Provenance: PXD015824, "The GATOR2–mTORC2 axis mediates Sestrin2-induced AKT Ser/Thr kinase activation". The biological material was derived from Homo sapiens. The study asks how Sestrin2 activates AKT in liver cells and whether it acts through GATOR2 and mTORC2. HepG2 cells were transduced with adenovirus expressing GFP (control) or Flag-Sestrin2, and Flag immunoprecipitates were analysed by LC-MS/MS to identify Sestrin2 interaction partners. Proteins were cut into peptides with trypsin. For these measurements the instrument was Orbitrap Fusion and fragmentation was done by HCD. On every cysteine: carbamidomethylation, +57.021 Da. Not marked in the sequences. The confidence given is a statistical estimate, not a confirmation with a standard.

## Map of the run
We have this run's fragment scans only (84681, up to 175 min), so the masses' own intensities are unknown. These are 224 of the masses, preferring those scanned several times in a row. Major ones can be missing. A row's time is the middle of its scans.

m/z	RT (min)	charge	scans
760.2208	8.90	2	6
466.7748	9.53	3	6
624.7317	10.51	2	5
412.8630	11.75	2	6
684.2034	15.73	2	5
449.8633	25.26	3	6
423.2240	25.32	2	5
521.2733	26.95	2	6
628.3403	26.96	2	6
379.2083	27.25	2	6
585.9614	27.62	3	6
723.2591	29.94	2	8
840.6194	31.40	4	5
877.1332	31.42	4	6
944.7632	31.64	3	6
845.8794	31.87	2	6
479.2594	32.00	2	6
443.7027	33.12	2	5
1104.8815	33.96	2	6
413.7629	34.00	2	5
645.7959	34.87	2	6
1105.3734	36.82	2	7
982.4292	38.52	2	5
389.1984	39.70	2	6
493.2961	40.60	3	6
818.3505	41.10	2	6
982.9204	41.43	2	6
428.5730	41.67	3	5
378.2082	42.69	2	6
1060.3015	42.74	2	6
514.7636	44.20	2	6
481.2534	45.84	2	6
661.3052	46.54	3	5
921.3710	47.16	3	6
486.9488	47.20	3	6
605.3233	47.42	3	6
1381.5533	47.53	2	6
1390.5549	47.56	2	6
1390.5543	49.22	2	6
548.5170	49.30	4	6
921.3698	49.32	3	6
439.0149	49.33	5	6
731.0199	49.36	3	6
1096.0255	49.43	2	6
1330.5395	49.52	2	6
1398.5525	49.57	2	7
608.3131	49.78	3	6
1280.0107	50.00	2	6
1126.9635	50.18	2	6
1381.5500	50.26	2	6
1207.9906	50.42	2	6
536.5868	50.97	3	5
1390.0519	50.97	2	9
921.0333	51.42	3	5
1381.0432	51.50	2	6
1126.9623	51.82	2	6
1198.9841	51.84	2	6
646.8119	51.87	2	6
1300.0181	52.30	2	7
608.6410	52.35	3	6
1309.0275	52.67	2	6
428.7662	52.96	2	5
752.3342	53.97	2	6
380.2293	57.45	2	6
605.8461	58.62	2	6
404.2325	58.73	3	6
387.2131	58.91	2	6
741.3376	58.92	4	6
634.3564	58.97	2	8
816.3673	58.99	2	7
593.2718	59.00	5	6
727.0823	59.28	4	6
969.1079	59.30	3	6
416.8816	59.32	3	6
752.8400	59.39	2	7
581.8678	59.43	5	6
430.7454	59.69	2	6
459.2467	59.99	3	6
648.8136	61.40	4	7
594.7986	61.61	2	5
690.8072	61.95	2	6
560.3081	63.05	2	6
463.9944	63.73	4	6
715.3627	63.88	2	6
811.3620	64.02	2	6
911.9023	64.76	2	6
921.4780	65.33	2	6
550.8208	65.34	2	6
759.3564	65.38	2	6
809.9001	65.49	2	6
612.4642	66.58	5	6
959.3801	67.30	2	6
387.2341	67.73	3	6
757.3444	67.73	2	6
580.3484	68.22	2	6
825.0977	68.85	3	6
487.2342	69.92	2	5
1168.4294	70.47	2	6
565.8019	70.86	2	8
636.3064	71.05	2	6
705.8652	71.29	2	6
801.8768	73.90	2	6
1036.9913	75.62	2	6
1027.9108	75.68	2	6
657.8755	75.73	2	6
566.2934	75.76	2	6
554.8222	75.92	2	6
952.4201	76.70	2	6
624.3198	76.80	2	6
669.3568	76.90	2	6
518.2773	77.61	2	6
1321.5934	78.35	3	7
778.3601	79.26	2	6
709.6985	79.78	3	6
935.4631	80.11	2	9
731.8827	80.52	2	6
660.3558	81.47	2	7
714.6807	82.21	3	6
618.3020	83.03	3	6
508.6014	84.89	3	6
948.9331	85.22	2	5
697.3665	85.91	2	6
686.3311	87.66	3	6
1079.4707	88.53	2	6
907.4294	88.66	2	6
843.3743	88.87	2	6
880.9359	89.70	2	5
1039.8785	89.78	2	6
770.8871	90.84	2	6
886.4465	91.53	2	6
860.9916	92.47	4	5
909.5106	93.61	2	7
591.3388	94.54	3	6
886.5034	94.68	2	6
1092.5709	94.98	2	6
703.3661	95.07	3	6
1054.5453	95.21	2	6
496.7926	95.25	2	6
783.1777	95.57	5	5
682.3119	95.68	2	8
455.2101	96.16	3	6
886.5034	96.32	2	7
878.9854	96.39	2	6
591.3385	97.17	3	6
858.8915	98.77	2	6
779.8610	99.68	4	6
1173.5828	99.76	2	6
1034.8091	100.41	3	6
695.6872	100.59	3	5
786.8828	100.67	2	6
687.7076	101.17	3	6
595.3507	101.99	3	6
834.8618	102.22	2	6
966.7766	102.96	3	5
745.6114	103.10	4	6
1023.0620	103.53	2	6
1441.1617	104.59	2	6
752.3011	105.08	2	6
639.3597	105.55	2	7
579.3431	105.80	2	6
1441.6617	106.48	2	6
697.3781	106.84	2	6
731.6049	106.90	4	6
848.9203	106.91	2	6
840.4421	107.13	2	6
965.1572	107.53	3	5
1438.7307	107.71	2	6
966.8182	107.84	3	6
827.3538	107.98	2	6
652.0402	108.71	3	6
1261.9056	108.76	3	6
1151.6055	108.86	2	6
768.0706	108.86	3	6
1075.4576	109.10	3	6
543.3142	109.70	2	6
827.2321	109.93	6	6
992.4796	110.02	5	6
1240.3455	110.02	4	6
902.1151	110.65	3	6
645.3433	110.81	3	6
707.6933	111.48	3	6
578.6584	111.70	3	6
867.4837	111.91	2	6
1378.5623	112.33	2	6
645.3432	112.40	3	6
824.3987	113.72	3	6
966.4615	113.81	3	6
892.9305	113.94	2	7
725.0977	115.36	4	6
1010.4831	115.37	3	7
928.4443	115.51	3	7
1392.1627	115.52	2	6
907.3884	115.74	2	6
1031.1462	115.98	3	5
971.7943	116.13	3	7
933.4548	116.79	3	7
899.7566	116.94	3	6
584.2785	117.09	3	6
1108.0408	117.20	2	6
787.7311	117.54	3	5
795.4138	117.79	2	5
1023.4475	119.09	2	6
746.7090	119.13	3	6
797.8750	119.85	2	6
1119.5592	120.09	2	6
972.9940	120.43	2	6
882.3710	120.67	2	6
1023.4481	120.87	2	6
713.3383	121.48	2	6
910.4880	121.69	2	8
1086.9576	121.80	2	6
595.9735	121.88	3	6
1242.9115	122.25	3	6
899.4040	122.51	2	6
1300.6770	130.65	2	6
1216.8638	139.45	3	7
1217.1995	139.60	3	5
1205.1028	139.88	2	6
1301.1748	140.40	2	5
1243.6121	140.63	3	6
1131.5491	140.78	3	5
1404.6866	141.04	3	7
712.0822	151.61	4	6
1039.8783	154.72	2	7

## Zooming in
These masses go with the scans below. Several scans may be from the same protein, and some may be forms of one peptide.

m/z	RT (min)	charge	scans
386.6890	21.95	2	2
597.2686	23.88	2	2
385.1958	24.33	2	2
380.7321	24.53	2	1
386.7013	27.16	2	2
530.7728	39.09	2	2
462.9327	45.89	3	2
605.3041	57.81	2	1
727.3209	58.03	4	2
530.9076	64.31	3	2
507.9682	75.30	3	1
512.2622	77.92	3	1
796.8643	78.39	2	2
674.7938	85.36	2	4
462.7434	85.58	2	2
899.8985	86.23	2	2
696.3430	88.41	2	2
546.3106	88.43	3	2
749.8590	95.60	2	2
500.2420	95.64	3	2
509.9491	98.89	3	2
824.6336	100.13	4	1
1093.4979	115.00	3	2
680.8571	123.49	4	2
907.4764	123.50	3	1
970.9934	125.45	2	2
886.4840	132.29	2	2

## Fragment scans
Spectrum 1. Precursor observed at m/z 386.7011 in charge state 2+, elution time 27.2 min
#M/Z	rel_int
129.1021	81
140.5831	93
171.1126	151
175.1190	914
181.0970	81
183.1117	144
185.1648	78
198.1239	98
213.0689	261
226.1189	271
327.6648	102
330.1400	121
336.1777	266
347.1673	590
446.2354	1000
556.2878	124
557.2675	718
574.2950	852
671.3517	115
First choice: TPQVGDR [almost certain, 99%]
Protein: Cell division cycle and apoptosis regulator protein 1 (CCAR1, Q8IX12)
Ion assignments: 171.1126 a2, 175.1190 y1, 181.0970 b2-H2O, 198.1239 int PQ-CO, 226.1189 int PQ, 327.6648 y6-NH3++, 330.1400 y3-NH3, 336.1777 y6++, 347.1673 y3, 446.2354 y4, 556.2878 y5-H2O, 557.2675 y5-NH3, 574.2950 y5, 671.3517 y6

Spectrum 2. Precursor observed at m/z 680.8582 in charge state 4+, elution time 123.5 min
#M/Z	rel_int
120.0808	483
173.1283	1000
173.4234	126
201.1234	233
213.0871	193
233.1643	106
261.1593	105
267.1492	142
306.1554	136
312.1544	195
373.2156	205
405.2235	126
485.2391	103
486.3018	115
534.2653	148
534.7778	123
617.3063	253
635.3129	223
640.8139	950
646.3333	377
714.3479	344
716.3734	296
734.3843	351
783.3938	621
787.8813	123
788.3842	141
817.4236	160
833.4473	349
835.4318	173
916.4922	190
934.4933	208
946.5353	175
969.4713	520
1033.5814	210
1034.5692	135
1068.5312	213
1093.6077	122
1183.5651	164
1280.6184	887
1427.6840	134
First choice: TVPAHVETVVLFFPDVWHCLPTR [almost certain, 98%]
Protein: Cell division cycle and apoptosis regulator protein 1 (CCAR1, Q8IX12)
Ion assignments: 120.0808 imm(F), 173.1283 a2, 201.1234 b2, 213.0871 int PD, 233.1643 int LF-CO, 261.1593 int LF, 306.1554 int PAH, 312.1544 int PDV, 373.2156 y3, 405.2235 int VPAH, 485.2391 y7++, 486.3018 y4, 534.2653 int PAHVE, 534.7778 y8++, 635.3129 int PAHVET, 640.8139 y10++, 646.3333 y5, 714.3479 y11++, 716.3734 b7-H2O, 734.3843 b7, 783.3938 y6, 787.8813 y12++, 788.3842 y12++ 13C, 817.4236 b8-H2O, 835.4318 b8, 916.4922 b9-H2O, 934.4933 b9, 969.4713 y7, 1033.5814 b10, 1068.5312 y8, 1183.5651 y9, 1280.6184 y10, 1427.6840 y11

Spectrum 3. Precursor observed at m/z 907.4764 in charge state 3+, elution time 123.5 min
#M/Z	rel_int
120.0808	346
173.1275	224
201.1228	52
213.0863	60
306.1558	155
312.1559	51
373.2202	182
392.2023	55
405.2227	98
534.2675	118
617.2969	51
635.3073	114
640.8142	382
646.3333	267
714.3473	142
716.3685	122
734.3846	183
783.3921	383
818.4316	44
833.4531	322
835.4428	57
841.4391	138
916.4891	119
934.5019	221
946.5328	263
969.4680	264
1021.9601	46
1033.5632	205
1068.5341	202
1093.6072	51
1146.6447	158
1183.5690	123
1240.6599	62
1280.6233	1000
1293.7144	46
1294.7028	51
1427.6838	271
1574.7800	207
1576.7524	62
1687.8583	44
The same neutral mass as scan 2, at another charge and at about the same time. The peaks in common include that scan's y6, y7, y8, y9, y10, y10++, y11 and y11++.
First choice: TVPAHVETVVLFFPDVWHCLPTR [almost certain, 98%]
Protein: Cell division cycle and apoptosis regulator protein 1 (CCAR1, Q8IX12)
Ion assignments: 120.0808 imm(F), 173.1275 a2, 201.1228 b2, 213.0863 int PD, 306.1558 int PAH, 312.1559 int PDV, 373.2202 y3, 392.2023 y6++, 405.2227 int VPAH, 534.2675 int PAHVE, 640.8142 y10++, 646.3333 y5, 714.3473 y11++, 716.3685 b7-H2O, 734.3846 b7, 783.3921 y6, 835.4428 b8, 916.4891 b9-H2O, 934.5019 b9, 969.4680 y7, 1033.5632 b10, 1068.5341 y8, 1146.6447 b11, 1183.5690 y9, 1280.6233 y10, 1293.7144 b12, 1427.6838 y11, 1574.7800 y12, 1687.8583 y13

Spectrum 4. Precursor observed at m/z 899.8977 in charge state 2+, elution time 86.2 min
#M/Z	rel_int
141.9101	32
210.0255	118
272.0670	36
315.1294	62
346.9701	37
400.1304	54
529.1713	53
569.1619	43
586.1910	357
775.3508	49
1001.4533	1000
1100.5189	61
First choice: CQ(-17.03)QEGLVPEGGVEEER [less likely, 25%] or CQQ(-17.03)EGLVPEGGVEEER [less likely, 15%] or other [about even, 60%]
Protein: F-box only protein 2 (FBXO2, Q9UK22), if the peptide is right
Ion assignments (top candidate): 272.0670 b2, 315.1294 int QEG, 400.1304 b3, 529.1713 b4, 569.1619 b5-NH3, 586.1910 b5, 775.3508 y7, 1001.4533 y9, 1100.5189 y10

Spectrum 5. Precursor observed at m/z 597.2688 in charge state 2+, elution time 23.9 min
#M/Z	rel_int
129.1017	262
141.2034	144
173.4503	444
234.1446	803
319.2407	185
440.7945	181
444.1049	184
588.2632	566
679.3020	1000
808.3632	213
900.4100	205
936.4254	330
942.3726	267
First choice: EQEKGEGSDSK [highly likely, 90%]
Protein: La-related protein 1 (LARP1, Q6PKG0)
Ion assignments: 129.1017 y1-H2O, 234.1446 y2, 588.2632 prec-H2O++, 679.3020 y7, 936.4254 y9, 942.3726 b9-H2O

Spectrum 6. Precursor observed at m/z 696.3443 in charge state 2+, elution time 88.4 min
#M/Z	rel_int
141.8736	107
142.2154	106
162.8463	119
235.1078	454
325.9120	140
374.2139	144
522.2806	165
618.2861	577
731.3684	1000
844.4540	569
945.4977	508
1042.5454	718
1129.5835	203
First choice: DFSPTIIEDQAR [almost certain, 99%]
Protein: Terminal uridylyltransferase 7 (TUT7, Q5VYS8)
Ion assignments: 235.1078 a2, 374.2139 y3, 618.2861 y5, 731.3684 y6, 844.4540 y7, 945.4977 y8, 1042.5454 y9, 1129.5835 y10

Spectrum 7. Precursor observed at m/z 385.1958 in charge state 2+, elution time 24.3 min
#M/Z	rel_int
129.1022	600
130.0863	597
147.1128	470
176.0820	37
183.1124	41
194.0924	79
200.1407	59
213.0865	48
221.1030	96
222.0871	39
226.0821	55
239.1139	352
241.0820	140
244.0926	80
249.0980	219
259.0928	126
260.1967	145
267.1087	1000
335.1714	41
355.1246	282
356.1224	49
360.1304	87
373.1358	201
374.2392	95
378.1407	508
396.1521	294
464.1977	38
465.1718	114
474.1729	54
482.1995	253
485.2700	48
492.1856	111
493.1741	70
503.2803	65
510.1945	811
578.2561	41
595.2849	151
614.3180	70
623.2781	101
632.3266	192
First choice: HEGIADK [about even, 40%] or HEGLADK [about even, 40%] or other [less likely, 20%]
Protein: Autophagy-related protein 2 homolog A (ATG2A, Q2TAZ0) (or a close relative), if the peptide is right
Ion assignments (top candidate): 129.1022 y1-H2O, 130.0863 y1-NH3, 147.1128 y1, 239.1139 a2, 249.0980 b2-H2O, 267.1087 b2, 485.2700 y5-H2O, 503.2803 y5, 595.2849 a6, 614.3180 y6-H2O, 623.2781 b6, 632.3266 y6

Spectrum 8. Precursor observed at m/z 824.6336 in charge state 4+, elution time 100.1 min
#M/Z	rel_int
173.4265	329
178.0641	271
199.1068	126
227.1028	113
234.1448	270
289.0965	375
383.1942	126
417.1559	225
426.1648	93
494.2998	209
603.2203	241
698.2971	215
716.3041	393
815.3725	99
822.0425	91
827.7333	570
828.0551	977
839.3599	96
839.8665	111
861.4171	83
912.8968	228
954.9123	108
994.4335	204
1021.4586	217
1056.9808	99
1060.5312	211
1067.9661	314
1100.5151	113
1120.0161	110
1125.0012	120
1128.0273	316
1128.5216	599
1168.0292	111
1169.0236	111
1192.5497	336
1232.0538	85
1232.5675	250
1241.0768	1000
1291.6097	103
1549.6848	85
First choice: CQQEGLVPEGGVEEERDHWQQFYFLSK [highly likely, 90%]
Protein: F-box only protein 2 (FBXO2, Q9UK22)
Ion assignments: 199.1068 int PE-CO, 227.1028 int PE, 234.1448 y2, 289.0965 b2, 383.1942 int VPEG, 417.1559 b3, 494.2998 y4, 603.2203 b5, 698.2971 b6-H2O, 716.3041 b6, 815.3725 b7, 1128.0273 y18++, 1128.5216 y18++ 13C, 1192.5497 y19++, 1232.5675 y20-NH3++, 1241.0768 y20++

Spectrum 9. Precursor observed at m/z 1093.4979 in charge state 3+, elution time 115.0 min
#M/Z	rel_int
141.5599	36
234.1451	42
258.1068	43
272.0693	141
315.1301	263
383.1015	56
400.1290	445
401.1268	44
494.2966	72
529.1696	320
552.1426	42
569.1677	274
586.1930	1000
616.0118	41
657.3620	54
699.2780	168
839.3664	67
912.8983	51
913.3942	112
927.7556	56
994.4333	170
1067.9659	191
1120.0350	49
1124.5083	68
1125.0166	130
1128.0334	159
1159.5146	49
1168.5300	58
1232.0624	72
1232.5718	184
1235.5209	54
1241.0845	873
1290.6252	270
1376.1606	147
First choice: CQ(-17.03)QEGLVPEGGVEEERDHWQQFYFLSK [less likely, 30%] or CQQ(-17.03)EGLVPEGGVEEERDHWQQFYFLSK [less likely, 5%] or other [more likely than not, 65%]
Protein: F-box only protein 2 (FBXO2, Q9UK22), if the peptide is right
Ion assignments (top candidate): 234.1451 y2, 258.1068 int QE, 272.0693 b2, 315.1301 int QEG, 383.1015 b3-NH3, 400.1290 b3, 494.2966 y4, 529.1696 b4, 569.1677 b5-NH3, 586.1930 b5, 657.3620 y5, 699.2780 b6, 1128.0334 y18++, 1232.0624 y20-H2O++, 1232.5718 y20-NH3++, 1241.0845 y20++, 1290.6252 y21++

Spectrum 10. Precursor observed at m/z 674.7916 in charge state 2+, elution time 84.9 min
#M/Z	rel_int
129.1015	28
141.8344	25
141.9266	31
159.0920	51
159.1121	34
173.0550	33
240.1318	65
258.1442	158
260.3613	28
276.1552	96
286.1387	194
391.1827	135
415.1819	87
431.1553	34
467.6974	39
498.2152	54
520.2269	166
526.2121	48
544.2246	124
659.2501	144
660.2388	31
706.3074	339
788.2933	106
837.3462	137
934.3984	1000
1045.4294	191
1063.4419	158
First choice: DGIEPMWEDEK [almost certain, 99%]
Protein: Eukaryotic translation initiation factor 4E (EIF4E, P06730)
Ion assignments: 129.1015 y1-H2O, 159.0920 imm(W), 173.0550 b2, 258.1442 a3, 276.1552 y2, 286.1387 b3, 391.1827 y3, 415.1819 b4, 431.1553 int WED, 467.6974 y7++, 520.2269 y4, 544.2246 int EPMW, 659.2501 int PMWED, 706.3074 y5, 788.2933 int PMWEDE, 837.3462 y6, 934.3984 y7, 1045.4294 y8-H2O, 1063.4419 y8

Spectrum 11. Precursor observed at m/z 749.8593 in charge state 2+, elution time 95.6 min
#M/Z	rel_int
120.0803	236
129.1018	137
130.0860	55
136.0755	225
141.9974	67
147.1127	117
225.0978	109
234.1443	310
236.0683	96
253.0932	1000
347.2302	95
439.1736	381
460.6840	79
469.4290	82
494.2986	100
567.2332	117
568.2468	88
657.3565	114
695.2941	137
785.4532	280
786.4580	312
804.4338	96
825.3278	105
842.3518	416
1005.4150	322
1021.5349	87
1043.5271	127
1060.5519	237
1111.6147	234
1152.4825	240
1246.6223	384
First choice: DHWQQFYFLSK [almost certain, 99%]
Protein: F-box only protein 2 (FBXO2, Q9UK22)
Ion assignments: 120.0803 imm(F), 129.1018 y1-H2O, 130.0860 y1-NH3, 136.0755 imm(Y), 147.1127 y1, 225.0978 a2, 234.1443 y2, 253.0932 b2, 347.2302 y3, 439.1736 b3, 494.2986 y4, 567.2332 b4, 657.3565 y5, 695.2941 b5, 804.4338 y6, 825.3278 b6-NH3, 842.3518 b6, 1005.4150 b7, 1043.5271 y8-NH3, 1060.5519 y8, 1152.4825 b8, 1246.6223 y9

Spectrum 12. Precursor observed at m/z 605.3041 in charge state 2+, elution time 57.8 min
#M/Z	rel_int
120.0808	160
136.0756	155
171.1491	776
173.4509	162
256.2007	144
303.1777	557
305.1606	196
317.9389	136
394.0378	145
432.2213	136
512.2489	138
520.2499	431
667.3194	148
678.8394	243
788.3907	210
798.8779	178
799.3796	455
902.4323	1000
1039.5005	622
First choice: GLHNENLEQR [almost certain, 99%]
Protein: Terminal uridylyltransferase 7 (TUT7, Q5VYS8)
Ion assignments: 303.1777 y2, 432.2213 y3, 520.2499 y8++, 788.3907 y6, 902.4323 y7, 1039.5005 y8

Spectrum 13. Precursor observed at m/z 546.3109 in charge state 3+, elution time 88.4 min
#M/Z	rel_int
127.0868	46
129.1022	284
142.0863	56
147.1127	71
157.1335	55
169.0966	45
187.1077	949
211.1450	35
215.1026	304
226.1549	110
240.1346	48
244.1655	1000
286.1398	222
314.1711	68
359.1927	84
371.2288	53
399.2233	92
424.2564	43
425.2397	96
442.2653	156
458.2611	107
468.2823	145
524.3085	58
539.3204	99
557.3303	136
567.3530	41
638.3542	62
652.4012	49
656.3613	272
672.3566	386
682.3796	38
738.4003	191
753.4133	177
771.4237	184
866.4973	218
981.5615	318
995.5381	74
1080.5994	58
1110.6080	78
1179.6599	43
First choice: DVAIKEPLVDVVDPK [almost certain, 99%]
Protein: Protein arginine N-methyltransferase 1 (PRMT1, Q99873)
Ion assignments: 129.1022 y1-H2O, 147.1127 y1, 187.1077 a2, 211.1450 int PL, 215.1026 b2, 226.1549 y2-H2O, 244.1655 y2, 286.1398 b3, 314.1711 int VDV, 359.1927 y3, 371.2288 a4, 399.2233 b4, 425.2397 b8-NH3++, 442.2653 int AIKE, 458.2611 y4, 468.2823 int IKEP, 524.3085 int PLVDV, 539.3204 y5-H2O, 557.3303 y5, 638.3542 b6-H2O, 656.3613 b6, 672.3566 y6, 753.4133 b7, 771.4237 y7, 866.4973 b8, 981.5615 y9, 1080.5994 b10, 1110.6080 y10, 1179.6599 b11

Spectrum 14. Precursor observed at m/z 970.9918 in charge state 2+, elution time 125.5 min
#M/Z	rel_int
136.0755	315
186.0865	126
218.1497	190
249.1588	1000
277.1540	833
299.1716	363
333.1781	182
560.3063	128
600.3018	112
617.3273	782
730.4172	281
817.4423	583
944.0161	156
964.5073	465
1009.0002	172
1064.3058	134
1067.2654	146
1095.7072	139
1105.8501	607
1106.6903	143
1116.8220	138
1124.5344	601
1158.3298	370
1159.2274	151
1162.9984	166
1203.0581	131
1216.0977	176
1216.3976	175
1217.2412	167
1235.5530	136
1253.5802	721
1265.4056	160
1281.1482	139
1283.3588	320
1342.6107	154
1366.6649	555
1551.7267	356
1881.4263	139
First choice: IYLGQLECFSLGNLDAK [almost certain, 99%]
Protein: GDP-mannose 4,6 dehydratase (GMDS, O60547)
Ion assignments: 136.0755 imm(Y), 186.0865 int GQ, 218.1497 y2, 249.1588 a2, 277.1540 b2, 299.1716 int LGQ, 333.1781 y3, 560.3063 y5, 600.3018 y6-NH3, 617.3273 y6, 730.4172 y7, 817.4423 b7, 964.5073 y9, 1124.5344 b9, 1235.5530 y11-H2O, 1253.5802 y11, 1366.6649 y12, 1551.7267 y14

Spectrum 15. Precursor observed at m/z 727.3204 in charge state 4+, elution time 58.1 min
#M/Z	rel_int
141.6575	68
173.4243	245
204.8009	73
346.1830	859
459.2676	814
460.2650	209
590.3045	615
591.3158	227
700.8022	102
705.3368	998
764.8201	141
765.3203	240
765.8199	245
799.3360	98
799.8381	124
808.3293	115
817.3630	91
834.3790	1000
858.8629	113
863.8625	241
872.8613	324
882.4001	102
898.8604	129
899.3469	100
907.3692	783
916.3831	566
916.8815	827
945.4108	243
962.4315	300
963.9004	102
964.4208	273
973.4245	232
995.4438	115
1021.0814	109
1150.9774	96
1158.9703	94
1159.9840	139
First choice: LTDTSKDEENHEESESLQEDMLGNR [highly likely, 90%]
Protein: Cell division cycle and apoptosis regulator protein 1 (CCAR1, Q8IX12)
Ion assignments: 346.1830 y3, 459.2676 y4, 590.3045 y5, 705.3368 y6, 764.8201 b13++, 765.3203 b13++ 13C, 765.8199 b13++ 13C2, 799.3360 b14-H2O++, 799.8381 b14-NH3++, 808.3293 b14++, 817.3630 y7-NH3, 834.3790 y7, 863.8625 b15-H2O++, 872.8613 b15++, 907.3692 b16-H2O++, 916.3831 b16++, 916.8815 b16++ 13C, 945.4108 y8-NH3, 962.4315 y8, 963.9004 b17-H2O++, 964.4208 b17-NH3++, 1158.9703 b20++

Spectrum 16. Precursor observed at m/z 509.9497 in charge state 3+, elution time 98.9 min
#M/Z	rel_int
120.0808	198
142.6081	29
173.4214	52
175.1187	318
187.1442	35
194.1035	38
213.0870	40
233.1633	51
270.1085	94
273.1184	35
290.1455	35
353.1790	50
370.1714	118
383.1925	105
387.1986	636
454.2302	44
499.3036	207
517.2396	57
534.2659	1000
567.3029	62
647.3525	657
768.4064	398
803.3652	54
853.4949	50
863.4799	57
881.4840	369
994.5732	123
First choice: KWLAPDGLIFPDR [almost certain, 99%]
Protein: Protein arginine N-methyltransferase 1 (PRMT1, Q99873)
Ion assignments: 120.0808 imm(F), 175.1187 y1, 194.1035 y3++, 213.0870 int PD, 270.1085 int PDG, 273.1184 y2-NH3, 290.1455 y2, 370.1714 y3-NH3, 383.1925 int PDGL, 387.1986 y3, 499.3036 b4, 517.2396 y4-NH3, 534.2659 y4, 647.3525 y5, 768.4064 b7, 853.4949 a8, 863.4799 b8-H2O, 881.4840 b8, 994.5732 b9

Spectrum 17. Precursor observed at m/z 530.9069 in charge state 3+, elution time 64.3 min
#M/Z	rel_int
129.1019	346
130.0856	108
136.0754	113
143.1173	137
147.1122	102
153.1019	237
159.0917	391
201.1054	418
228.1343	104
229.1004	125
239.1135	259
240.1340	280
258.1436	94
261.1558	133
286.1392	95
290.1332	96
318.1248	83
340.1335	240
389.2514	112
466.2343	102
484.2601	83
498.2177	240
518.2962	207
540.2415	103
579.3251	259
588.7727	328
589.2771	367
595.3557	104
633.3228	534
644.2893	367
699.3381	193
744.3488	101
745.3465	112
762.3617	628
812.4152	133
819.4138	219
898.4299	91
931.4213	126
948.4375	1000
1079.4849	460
Relative to scan 10, the neutral mass is about 242.13 Da heavier. Recurring here: that scan's b3. Moved by the same mass: scan 10's y2 to 518.2962 (y4 here), y3 to 633.3228 (y5 here), y4 to 762.3617 (y6 here), y5 to 948.4375 (y7 here), y6 to 1079.4849 (y8 here).
First choice: DGIEPMWEDEKNK [almost certain, 99%]
Protein: Eukaryotic translation initiation factor 4E (EIF4E, P06730)
Ion assignments: 129.1019 y1-H2O, 130.0856 y1-NH3, 147.1122 y1, 159.0917 imm(W), 201.1054 int PM-CO, 229.1004 int PM, 258.1436 a3, 261.1558 y2, 286.1392 b3, 290.1332 int MW-CO, 318.1248 int MW, 389.2514 y3, 518.2962 y4, 540.2415 y8++, 588.7727 y9++, 589.2771 y9++ 13C, 633.3228 y5, 644.2893 y10-H2O++, 744.3488 y6-H2O, 745.3465 y6-NH3, 762.3617 y6, 931.4213 y7-NH3, 948.4375 y7, 1079.4849 y8

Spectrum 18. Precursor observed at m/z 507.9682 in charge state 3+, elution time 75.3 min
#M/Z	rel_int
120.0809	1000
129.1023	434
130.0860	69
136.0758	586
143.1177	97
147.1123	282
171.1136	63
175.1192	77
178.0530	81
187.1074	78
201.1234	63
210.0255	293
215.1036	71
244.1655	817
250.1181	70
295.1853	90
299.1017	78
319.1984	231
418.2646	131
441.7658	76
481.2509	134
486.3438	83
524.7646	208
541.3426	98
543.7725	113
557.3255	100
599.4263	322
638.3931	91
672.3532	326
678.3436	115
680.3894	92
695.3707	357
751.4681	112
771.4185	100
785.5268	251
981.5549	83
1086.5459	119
Relative to scan 13, the neutral mass is about 115.03 Da lighter. Shared peaks include that scan's y1, y2, y5, y6, y7 and y9. Shifted by that mass: scan 13's b3 to 171.1136 (b2 here), b6 to 541.3426 (b5 here), b7 to 638.3931 (b6 here), b8 to 751.4681 (b7 here).
First choice: VAIKEPLVDVVDPK [almost certain, 99%]
Protein: Protein arginine N-methyltransferase 1 (PRMT1, Q99873)
Ion assignments: 129.1023 y1-H2O, 130.0860 y1-NH3, 143.1177 a2, 147.1123 y1, 171.1136 b2, 244.1655 y2, 541.3426 b5, 557.3255 y5, 638.3931 b6, 672.3532 y6, 751.4681 b7, 771.4185 y7, 981.5549 y9

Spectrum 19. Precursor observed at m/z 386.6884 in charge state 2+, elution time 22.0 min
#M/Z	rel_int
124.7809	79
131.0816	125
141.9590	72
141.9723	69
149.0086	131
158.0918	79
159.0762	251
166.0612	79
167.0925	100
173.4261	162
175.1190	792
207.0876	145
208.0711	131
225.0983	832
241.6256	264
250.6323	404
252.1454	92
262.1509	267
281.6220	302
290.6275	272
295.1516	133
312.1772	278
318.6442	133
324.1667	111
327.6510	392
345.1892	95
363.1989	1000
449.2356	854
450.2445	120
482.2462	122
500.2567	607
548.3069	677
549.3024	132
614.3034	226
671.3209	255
First choice: TGNHTSR [almost certain, 99%]
Protein: La-related protein 1 (LARP1, Q6PKG0)
Ion assignments: 131.0816 a2, 158.0918 y1-NH3, 159.0762 b2, 175.1190 y1, 241.6256 y4-H2O++, 250.6323 y4++, 262.1509 y2, 290.6275 b6-H2O++, 327.6510 y6-NH3++, 345.1892 y3-H2O, 363.1989 y3, 482.2462 y4-H2O, 500.2567 y4, 614.3034 y5, 671.3209 y6

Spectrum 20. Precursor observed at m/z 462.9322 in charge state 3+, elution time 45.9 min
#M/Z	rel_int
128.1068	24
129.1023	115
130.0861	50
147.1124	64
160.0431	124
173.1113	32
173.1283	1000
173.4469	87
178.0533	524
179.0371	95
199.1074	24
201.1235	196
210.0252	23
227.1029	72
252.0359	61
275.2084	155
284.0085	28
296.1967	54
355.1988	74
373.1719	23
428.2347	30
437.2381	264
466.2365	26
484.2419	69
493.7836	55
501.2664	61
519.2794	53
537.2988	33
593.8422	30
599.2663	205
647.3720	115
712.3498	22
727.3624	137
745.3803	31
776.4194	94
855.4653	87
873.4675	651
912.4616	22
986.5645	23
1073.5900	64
First choice: SLLSLPEKEDKK [almost certain, 99%]
Protein: Cell division cycle and apoptosis regulator protein 1 (CCAR1, Q8IX12)
Ion assignments: 129.1023 y1-H2O, 130.0861 y1-NH3, 147.1124 y1, 173.1283 a2, 199.1074 int PE-CO, 201.1235 b2, 227.1029 int PE, 275.2084 y2, 296.1967 b3-H2O, 355.1988 int PEK, 373.1719 int KED, 428.2347 y7-H2O++, 437.2381 y7++, 484.2419 int PEKE, 493.7836 y8++, 501.2664 y4-H2O, 519.2794 y4, 537.2988 y9++, 593.8422 y10++, 599.2663 int PEKED, 647.3720 y5, 727.3624 int PEKEDK, 776.4194 y6, 855.4653 y7-H2O, 873.4675 y7, 986.5645 y8, 1073.5900 y9

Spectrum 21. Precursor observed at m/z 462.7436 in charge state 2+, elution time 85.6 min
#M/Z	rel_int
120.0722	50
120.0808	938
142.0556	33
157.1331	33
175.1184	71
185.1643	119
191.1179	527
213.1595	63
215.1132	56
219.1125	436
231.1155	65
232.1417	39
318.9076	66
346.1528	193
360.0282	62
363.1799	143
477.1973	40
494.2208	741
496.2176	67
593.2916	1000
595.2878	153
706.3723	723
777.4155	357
First choice: FAIVMMGR [almost certain, 99%]
Protein: Ubiquitin carboxyl-terminal hydrolase 7 (USP7, Q93009)
Ion assignments: 120.0808 imm(F), 175.1184 y1, 185.1643 int IV-CO, 191.1179 a2, 213.1595 int IV, 215.1132 y2-NH3, 219.1125 b2, 231.1155 int VM, 232.1417 y2, 346.1528 y3-NH3, 363.1799 y3, 477.1973 y4-NH3, 494.2208 y4, 593.2916 y5, 706.3723 y6, 777.4155 y7

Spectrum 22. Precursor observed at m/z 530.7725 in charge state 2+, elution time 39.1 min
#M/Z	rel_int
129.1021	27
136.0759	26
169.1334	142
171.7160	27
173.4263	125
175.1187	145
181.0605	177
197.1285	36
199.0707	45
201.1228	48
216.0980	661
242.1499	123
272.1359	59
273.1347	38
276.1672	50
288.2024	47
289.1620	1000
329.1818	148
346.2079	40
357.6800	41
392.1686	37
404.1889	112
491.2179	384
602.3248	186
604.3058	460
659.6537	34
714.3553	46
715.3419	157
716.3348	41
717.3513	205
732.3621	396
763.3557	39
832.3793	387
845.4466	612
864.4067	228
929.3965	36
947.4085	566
First choice: QSLDQVTNR [about even, 50%] or QSLQDVTNR [about even, 45%]
Protein: EF-hand calcium-binding domain-containing protein 14 (EFCAB14, O75071), if the peptide is right
Ion assignments (top candidate): 175.1187 y1, 199.0707 b2-NH3, 201.1228 int SL, 216.0980 b2, 272.1359 y2-NH3, 289.1620 y2, 329.1818 b3, 357.6800 y6-H2O++, 714.3553 y6-H2O, 715.3419 y6-NH3, 732.3621 y6, 845.4466 y7
Likely interfering peptide: IDDDANLER, 2+, precursor 530.75. Ions: 602.3248 y5, 717.3513 y6, 832.3793 y7, 947.4085 y8

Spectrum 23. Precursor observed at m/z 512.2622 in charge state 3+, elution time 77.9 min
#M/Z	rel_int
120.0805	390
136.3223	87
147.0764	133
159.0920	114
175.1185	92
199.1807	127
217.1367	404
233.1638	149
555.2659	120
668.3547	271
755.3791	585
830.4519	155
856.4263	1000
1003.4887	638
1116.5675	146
First choice: SSMILFTSLNHER [almost certain, 99%]
Protein: Ataxin-10 (ATXN10, Q9UBB4)
Ion assignments: 120.0805 imm(F), 147.0764 a2, 175.1185 y1, 555.2659 y4, 668.3547 y5, 755.3791 y6, 856.4263 y7, 1003.4887 y8, 1116.5675 y9

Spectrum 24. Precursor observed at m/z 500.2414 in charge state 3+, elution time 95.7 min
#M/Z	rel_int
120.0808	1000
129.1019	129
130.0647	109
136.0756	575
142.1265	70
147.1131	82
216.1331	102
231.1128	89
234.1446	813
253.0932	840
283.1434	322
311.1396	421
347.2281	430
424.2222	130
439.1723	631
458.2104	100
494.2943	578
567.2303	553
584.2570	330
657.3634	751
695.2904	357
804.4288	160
The same neutral mass as scan 11, at another charge and at about the same time. Recurring here: that scan's b4, b5, y1, y2, y3, y4, y5 and y6.
First choice: DHWQQFYFLSK [almost certain, 99%]
Protein: F-box only protein 2 (FBXO2, Q9UK22)
Ion assignments: 120.0808 imm(F), 129.1019 y1-H2O, 136.0756 imm(Y), 147.1131 y1, 216.1331 y2-H2O, 234.1446 y2, 253.0932 b2, 283.1434 int FY-CO, 311.1396 int FY, 347.2281 y3, 424.2222 int YFL, 439.1723 b3, 458.2104 int FYF, 494.2943 y4, 567.2303 b4, 657.3634 y5, 695.2904 b5, 804.4288 y6

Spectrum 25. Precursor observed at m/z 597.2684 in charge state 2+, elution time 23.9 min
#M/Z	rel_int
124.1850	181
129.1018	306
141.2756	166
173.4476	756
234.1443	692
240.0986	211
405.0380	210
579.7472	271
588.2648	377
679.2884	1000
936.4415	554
Same precursor as scan 5 and at about the same time. Shared peaks include scan 5's y2, y7 and y9.
First choice: EQEKGEGSDSK [highly likely, 90%]
Protein: La-related protein 1 (LARP1, Q6PKG0)
Ion assignments: 129.1018 y1-H2O, 234.1443 y2, 240.0986 b2-H2O, 588.2648 prec-H2O++, 679.2884 y7, 936.4415 y9

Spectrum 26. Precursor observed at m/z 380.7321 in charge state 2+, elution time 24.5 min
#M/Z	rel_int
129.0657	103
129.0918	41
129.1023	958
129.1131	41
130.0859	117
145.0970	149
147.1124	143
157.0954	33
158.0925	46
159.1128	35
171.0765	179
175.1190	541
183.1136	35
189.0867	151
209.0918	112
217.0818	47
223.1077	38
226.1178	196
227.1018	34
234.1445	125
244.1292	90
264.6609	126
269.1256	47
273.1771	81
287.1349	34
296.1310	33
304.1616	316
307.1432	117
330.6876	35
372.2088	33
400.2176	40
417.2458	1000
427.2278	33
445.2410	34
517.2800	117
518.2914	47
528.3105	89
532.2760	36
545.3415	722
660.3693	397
First choice: none found

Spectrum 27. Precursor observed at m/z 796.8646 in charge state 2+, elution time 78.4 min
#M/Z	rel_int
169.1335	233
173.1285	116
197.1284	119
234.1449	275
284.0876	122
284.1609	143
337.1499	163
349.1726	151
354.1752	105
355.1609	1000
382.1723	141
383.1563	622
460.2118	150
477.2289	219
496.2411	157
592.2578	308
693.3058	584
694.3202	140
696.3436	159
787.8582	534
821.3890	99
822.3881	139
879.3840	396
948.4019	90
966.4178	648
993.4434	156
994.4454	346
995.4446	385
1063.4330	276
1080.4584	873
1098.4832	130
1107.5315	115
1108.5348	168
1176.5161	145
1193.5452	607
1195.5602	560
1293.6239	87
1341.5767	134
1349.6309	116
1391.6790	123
First choice: no peptide assigned

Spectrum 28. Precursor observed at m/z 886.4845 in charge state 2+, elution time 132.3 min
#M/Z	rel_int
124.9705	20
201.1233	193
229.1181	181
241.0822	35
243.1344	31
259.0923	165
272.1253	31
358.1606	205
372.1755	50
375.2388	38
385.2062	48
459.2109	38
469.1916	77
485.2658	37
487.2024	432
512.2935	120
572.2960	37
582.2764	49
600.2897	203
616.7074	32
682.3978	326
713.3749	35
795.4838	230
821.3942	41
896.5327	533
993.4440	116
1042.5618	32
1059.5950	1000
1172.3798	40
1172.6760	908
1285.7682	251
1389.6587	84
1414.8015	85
First choice: DLEEILYTLGLHLSR [almost certain, 99%]
Protein: Cell division cycle and apoptosis regulator protein 1 (CCAR1, Q8IX12)
Ion assignments: 201.1233 a2, 229.1181 b2, 241.0822 int EE-H2O, 243.1344 int LE, 259.0923 int EE, 358.1606 b3, 372.1755 int LEE, 375.2388 y3, 459.2109 a4, 469.1916 b4-H2O, 487.2024 b4, 512.2935 y4, 572.2960 a5, 582.2764 b5-H2O, 600.2897 b5, 682.3978 y6, 713.3749 b6, 795.4838 y7, 896.5327 y8, 1042.5618 y9-NH3, 1059.5950 y9, 1172.6760 y10, 1285.7682 y11, 1414.8015 y12

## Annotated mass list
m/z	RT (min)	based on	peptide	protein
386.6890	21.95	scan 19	TGNHTSR	LARP1
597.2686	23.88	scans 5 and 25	EQEKGEGSDSK	LARP1
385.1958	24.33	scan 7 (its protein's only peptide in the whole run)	HEGIADK (only a guess)	ATG2A (or a close relative), if the peptide is right (rests on one peptide)
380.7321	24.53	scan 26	unknown	-
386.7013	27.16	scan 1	TPQVGDR	CCAR1
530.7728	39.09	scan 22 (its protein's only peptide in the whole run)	QSLDQVTNR (only a guess)	EFCAB14, if the peptide is right (rests on one peptide)
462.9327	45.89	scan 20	SLLSLPEKEDKK	CCAR1
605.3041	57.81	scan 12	GLHNENLEQR	TUT7
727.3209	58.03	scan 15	LTDTSKDEENHEESESLQEDMLGNR	CCAR1
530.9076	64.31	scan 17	DGIEPMWEDEKNK	EIF4E
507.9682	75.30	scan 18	VAIKEPLVDVVDPK	PRMT1
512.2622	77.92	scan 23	SSMILFTSLNHER	ATXN10
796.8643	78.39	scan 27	unknown	-
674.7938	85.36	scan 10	DGIEPMWEDEK	EIF4E
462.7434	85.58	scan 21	FAIVMMGR	USP7
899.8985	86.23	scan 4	CQ(-17.03)QEGLVPEGGVEEER (only a guess)	FBXO2, if the peptide is right
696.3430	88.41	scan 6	DFSPTIIEDQAR	TUT7
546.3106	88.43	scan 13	DVAIKEPLVDVVDPK	PRMT1
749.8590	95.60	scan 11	DHWQQFYFLSK	FBXO2
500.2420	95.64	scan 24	DHWQQFYFLSK	FBXO2
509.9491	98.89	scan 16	KWLAPDGLIFPDR	PRMT1
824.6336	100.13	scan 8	CQQEGLVPEGGVEEERDHWQQFYFLSK	FBXO2
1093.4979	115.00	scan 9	CQ(-17.03)QEGLVPEGGVEEERDHWQQFYFLSK (only a guess)	FBXO2, if the peptide is right
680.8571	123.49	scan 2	TVPAHVETVVLFFPDVWHCLPTR	CCAR1
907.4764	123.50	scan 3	TVPAHVETVVLFFPDVWHCLPTR	CCAR1
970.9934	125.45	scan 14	IYLGQLECFSLGNLDAK	GMDS
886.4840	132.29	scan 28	DLEEILYTLGLHLSR	CCAR1

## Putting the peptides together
- Scans 1, 2, 3, 15, 20 and 28: 5 peptides of Cell division cycle and apoptosis regulator protein 1 (CCAR1, Q8IX12). These scans cover residues 179-185, 561-583, 789-800, 944-958 and 979-1003 of its 1150 residues.
- Scans 5, 19 and 25: 2 peptides of La-related protein 1 (LARP1, Q6PKG0). These scans cover residues 208-218 and 662-668 of its 1096 residues.
- Scans 6 and 12: 2 peptides of Terminal uridylyltransferase 7 (TUT7, Q5VYS8). These scans cover residues 307-316 and 1011-1022 of its 1495 residues.
- Scans 8, 11 and 24: 2 peptides of F-box only protein 2 (FBXO2, Q9UK22). These scans cover residues 92-118 of its 296 residues. Scans 4 and 9 may belong here too.
- Scans 10 and 17: 2 peptides of Eukaryotic translation initiation factor 4E (EIF4E, P06730). These scans cover residues 96-108 of its 217 residues.
- Scans 13, 16 and 18: 3 peptides of Protein arginine N-methyltransferase 1 (PRMT1, Q99873). These scans cover residues 183-195 and 229-243 of its 371 residues.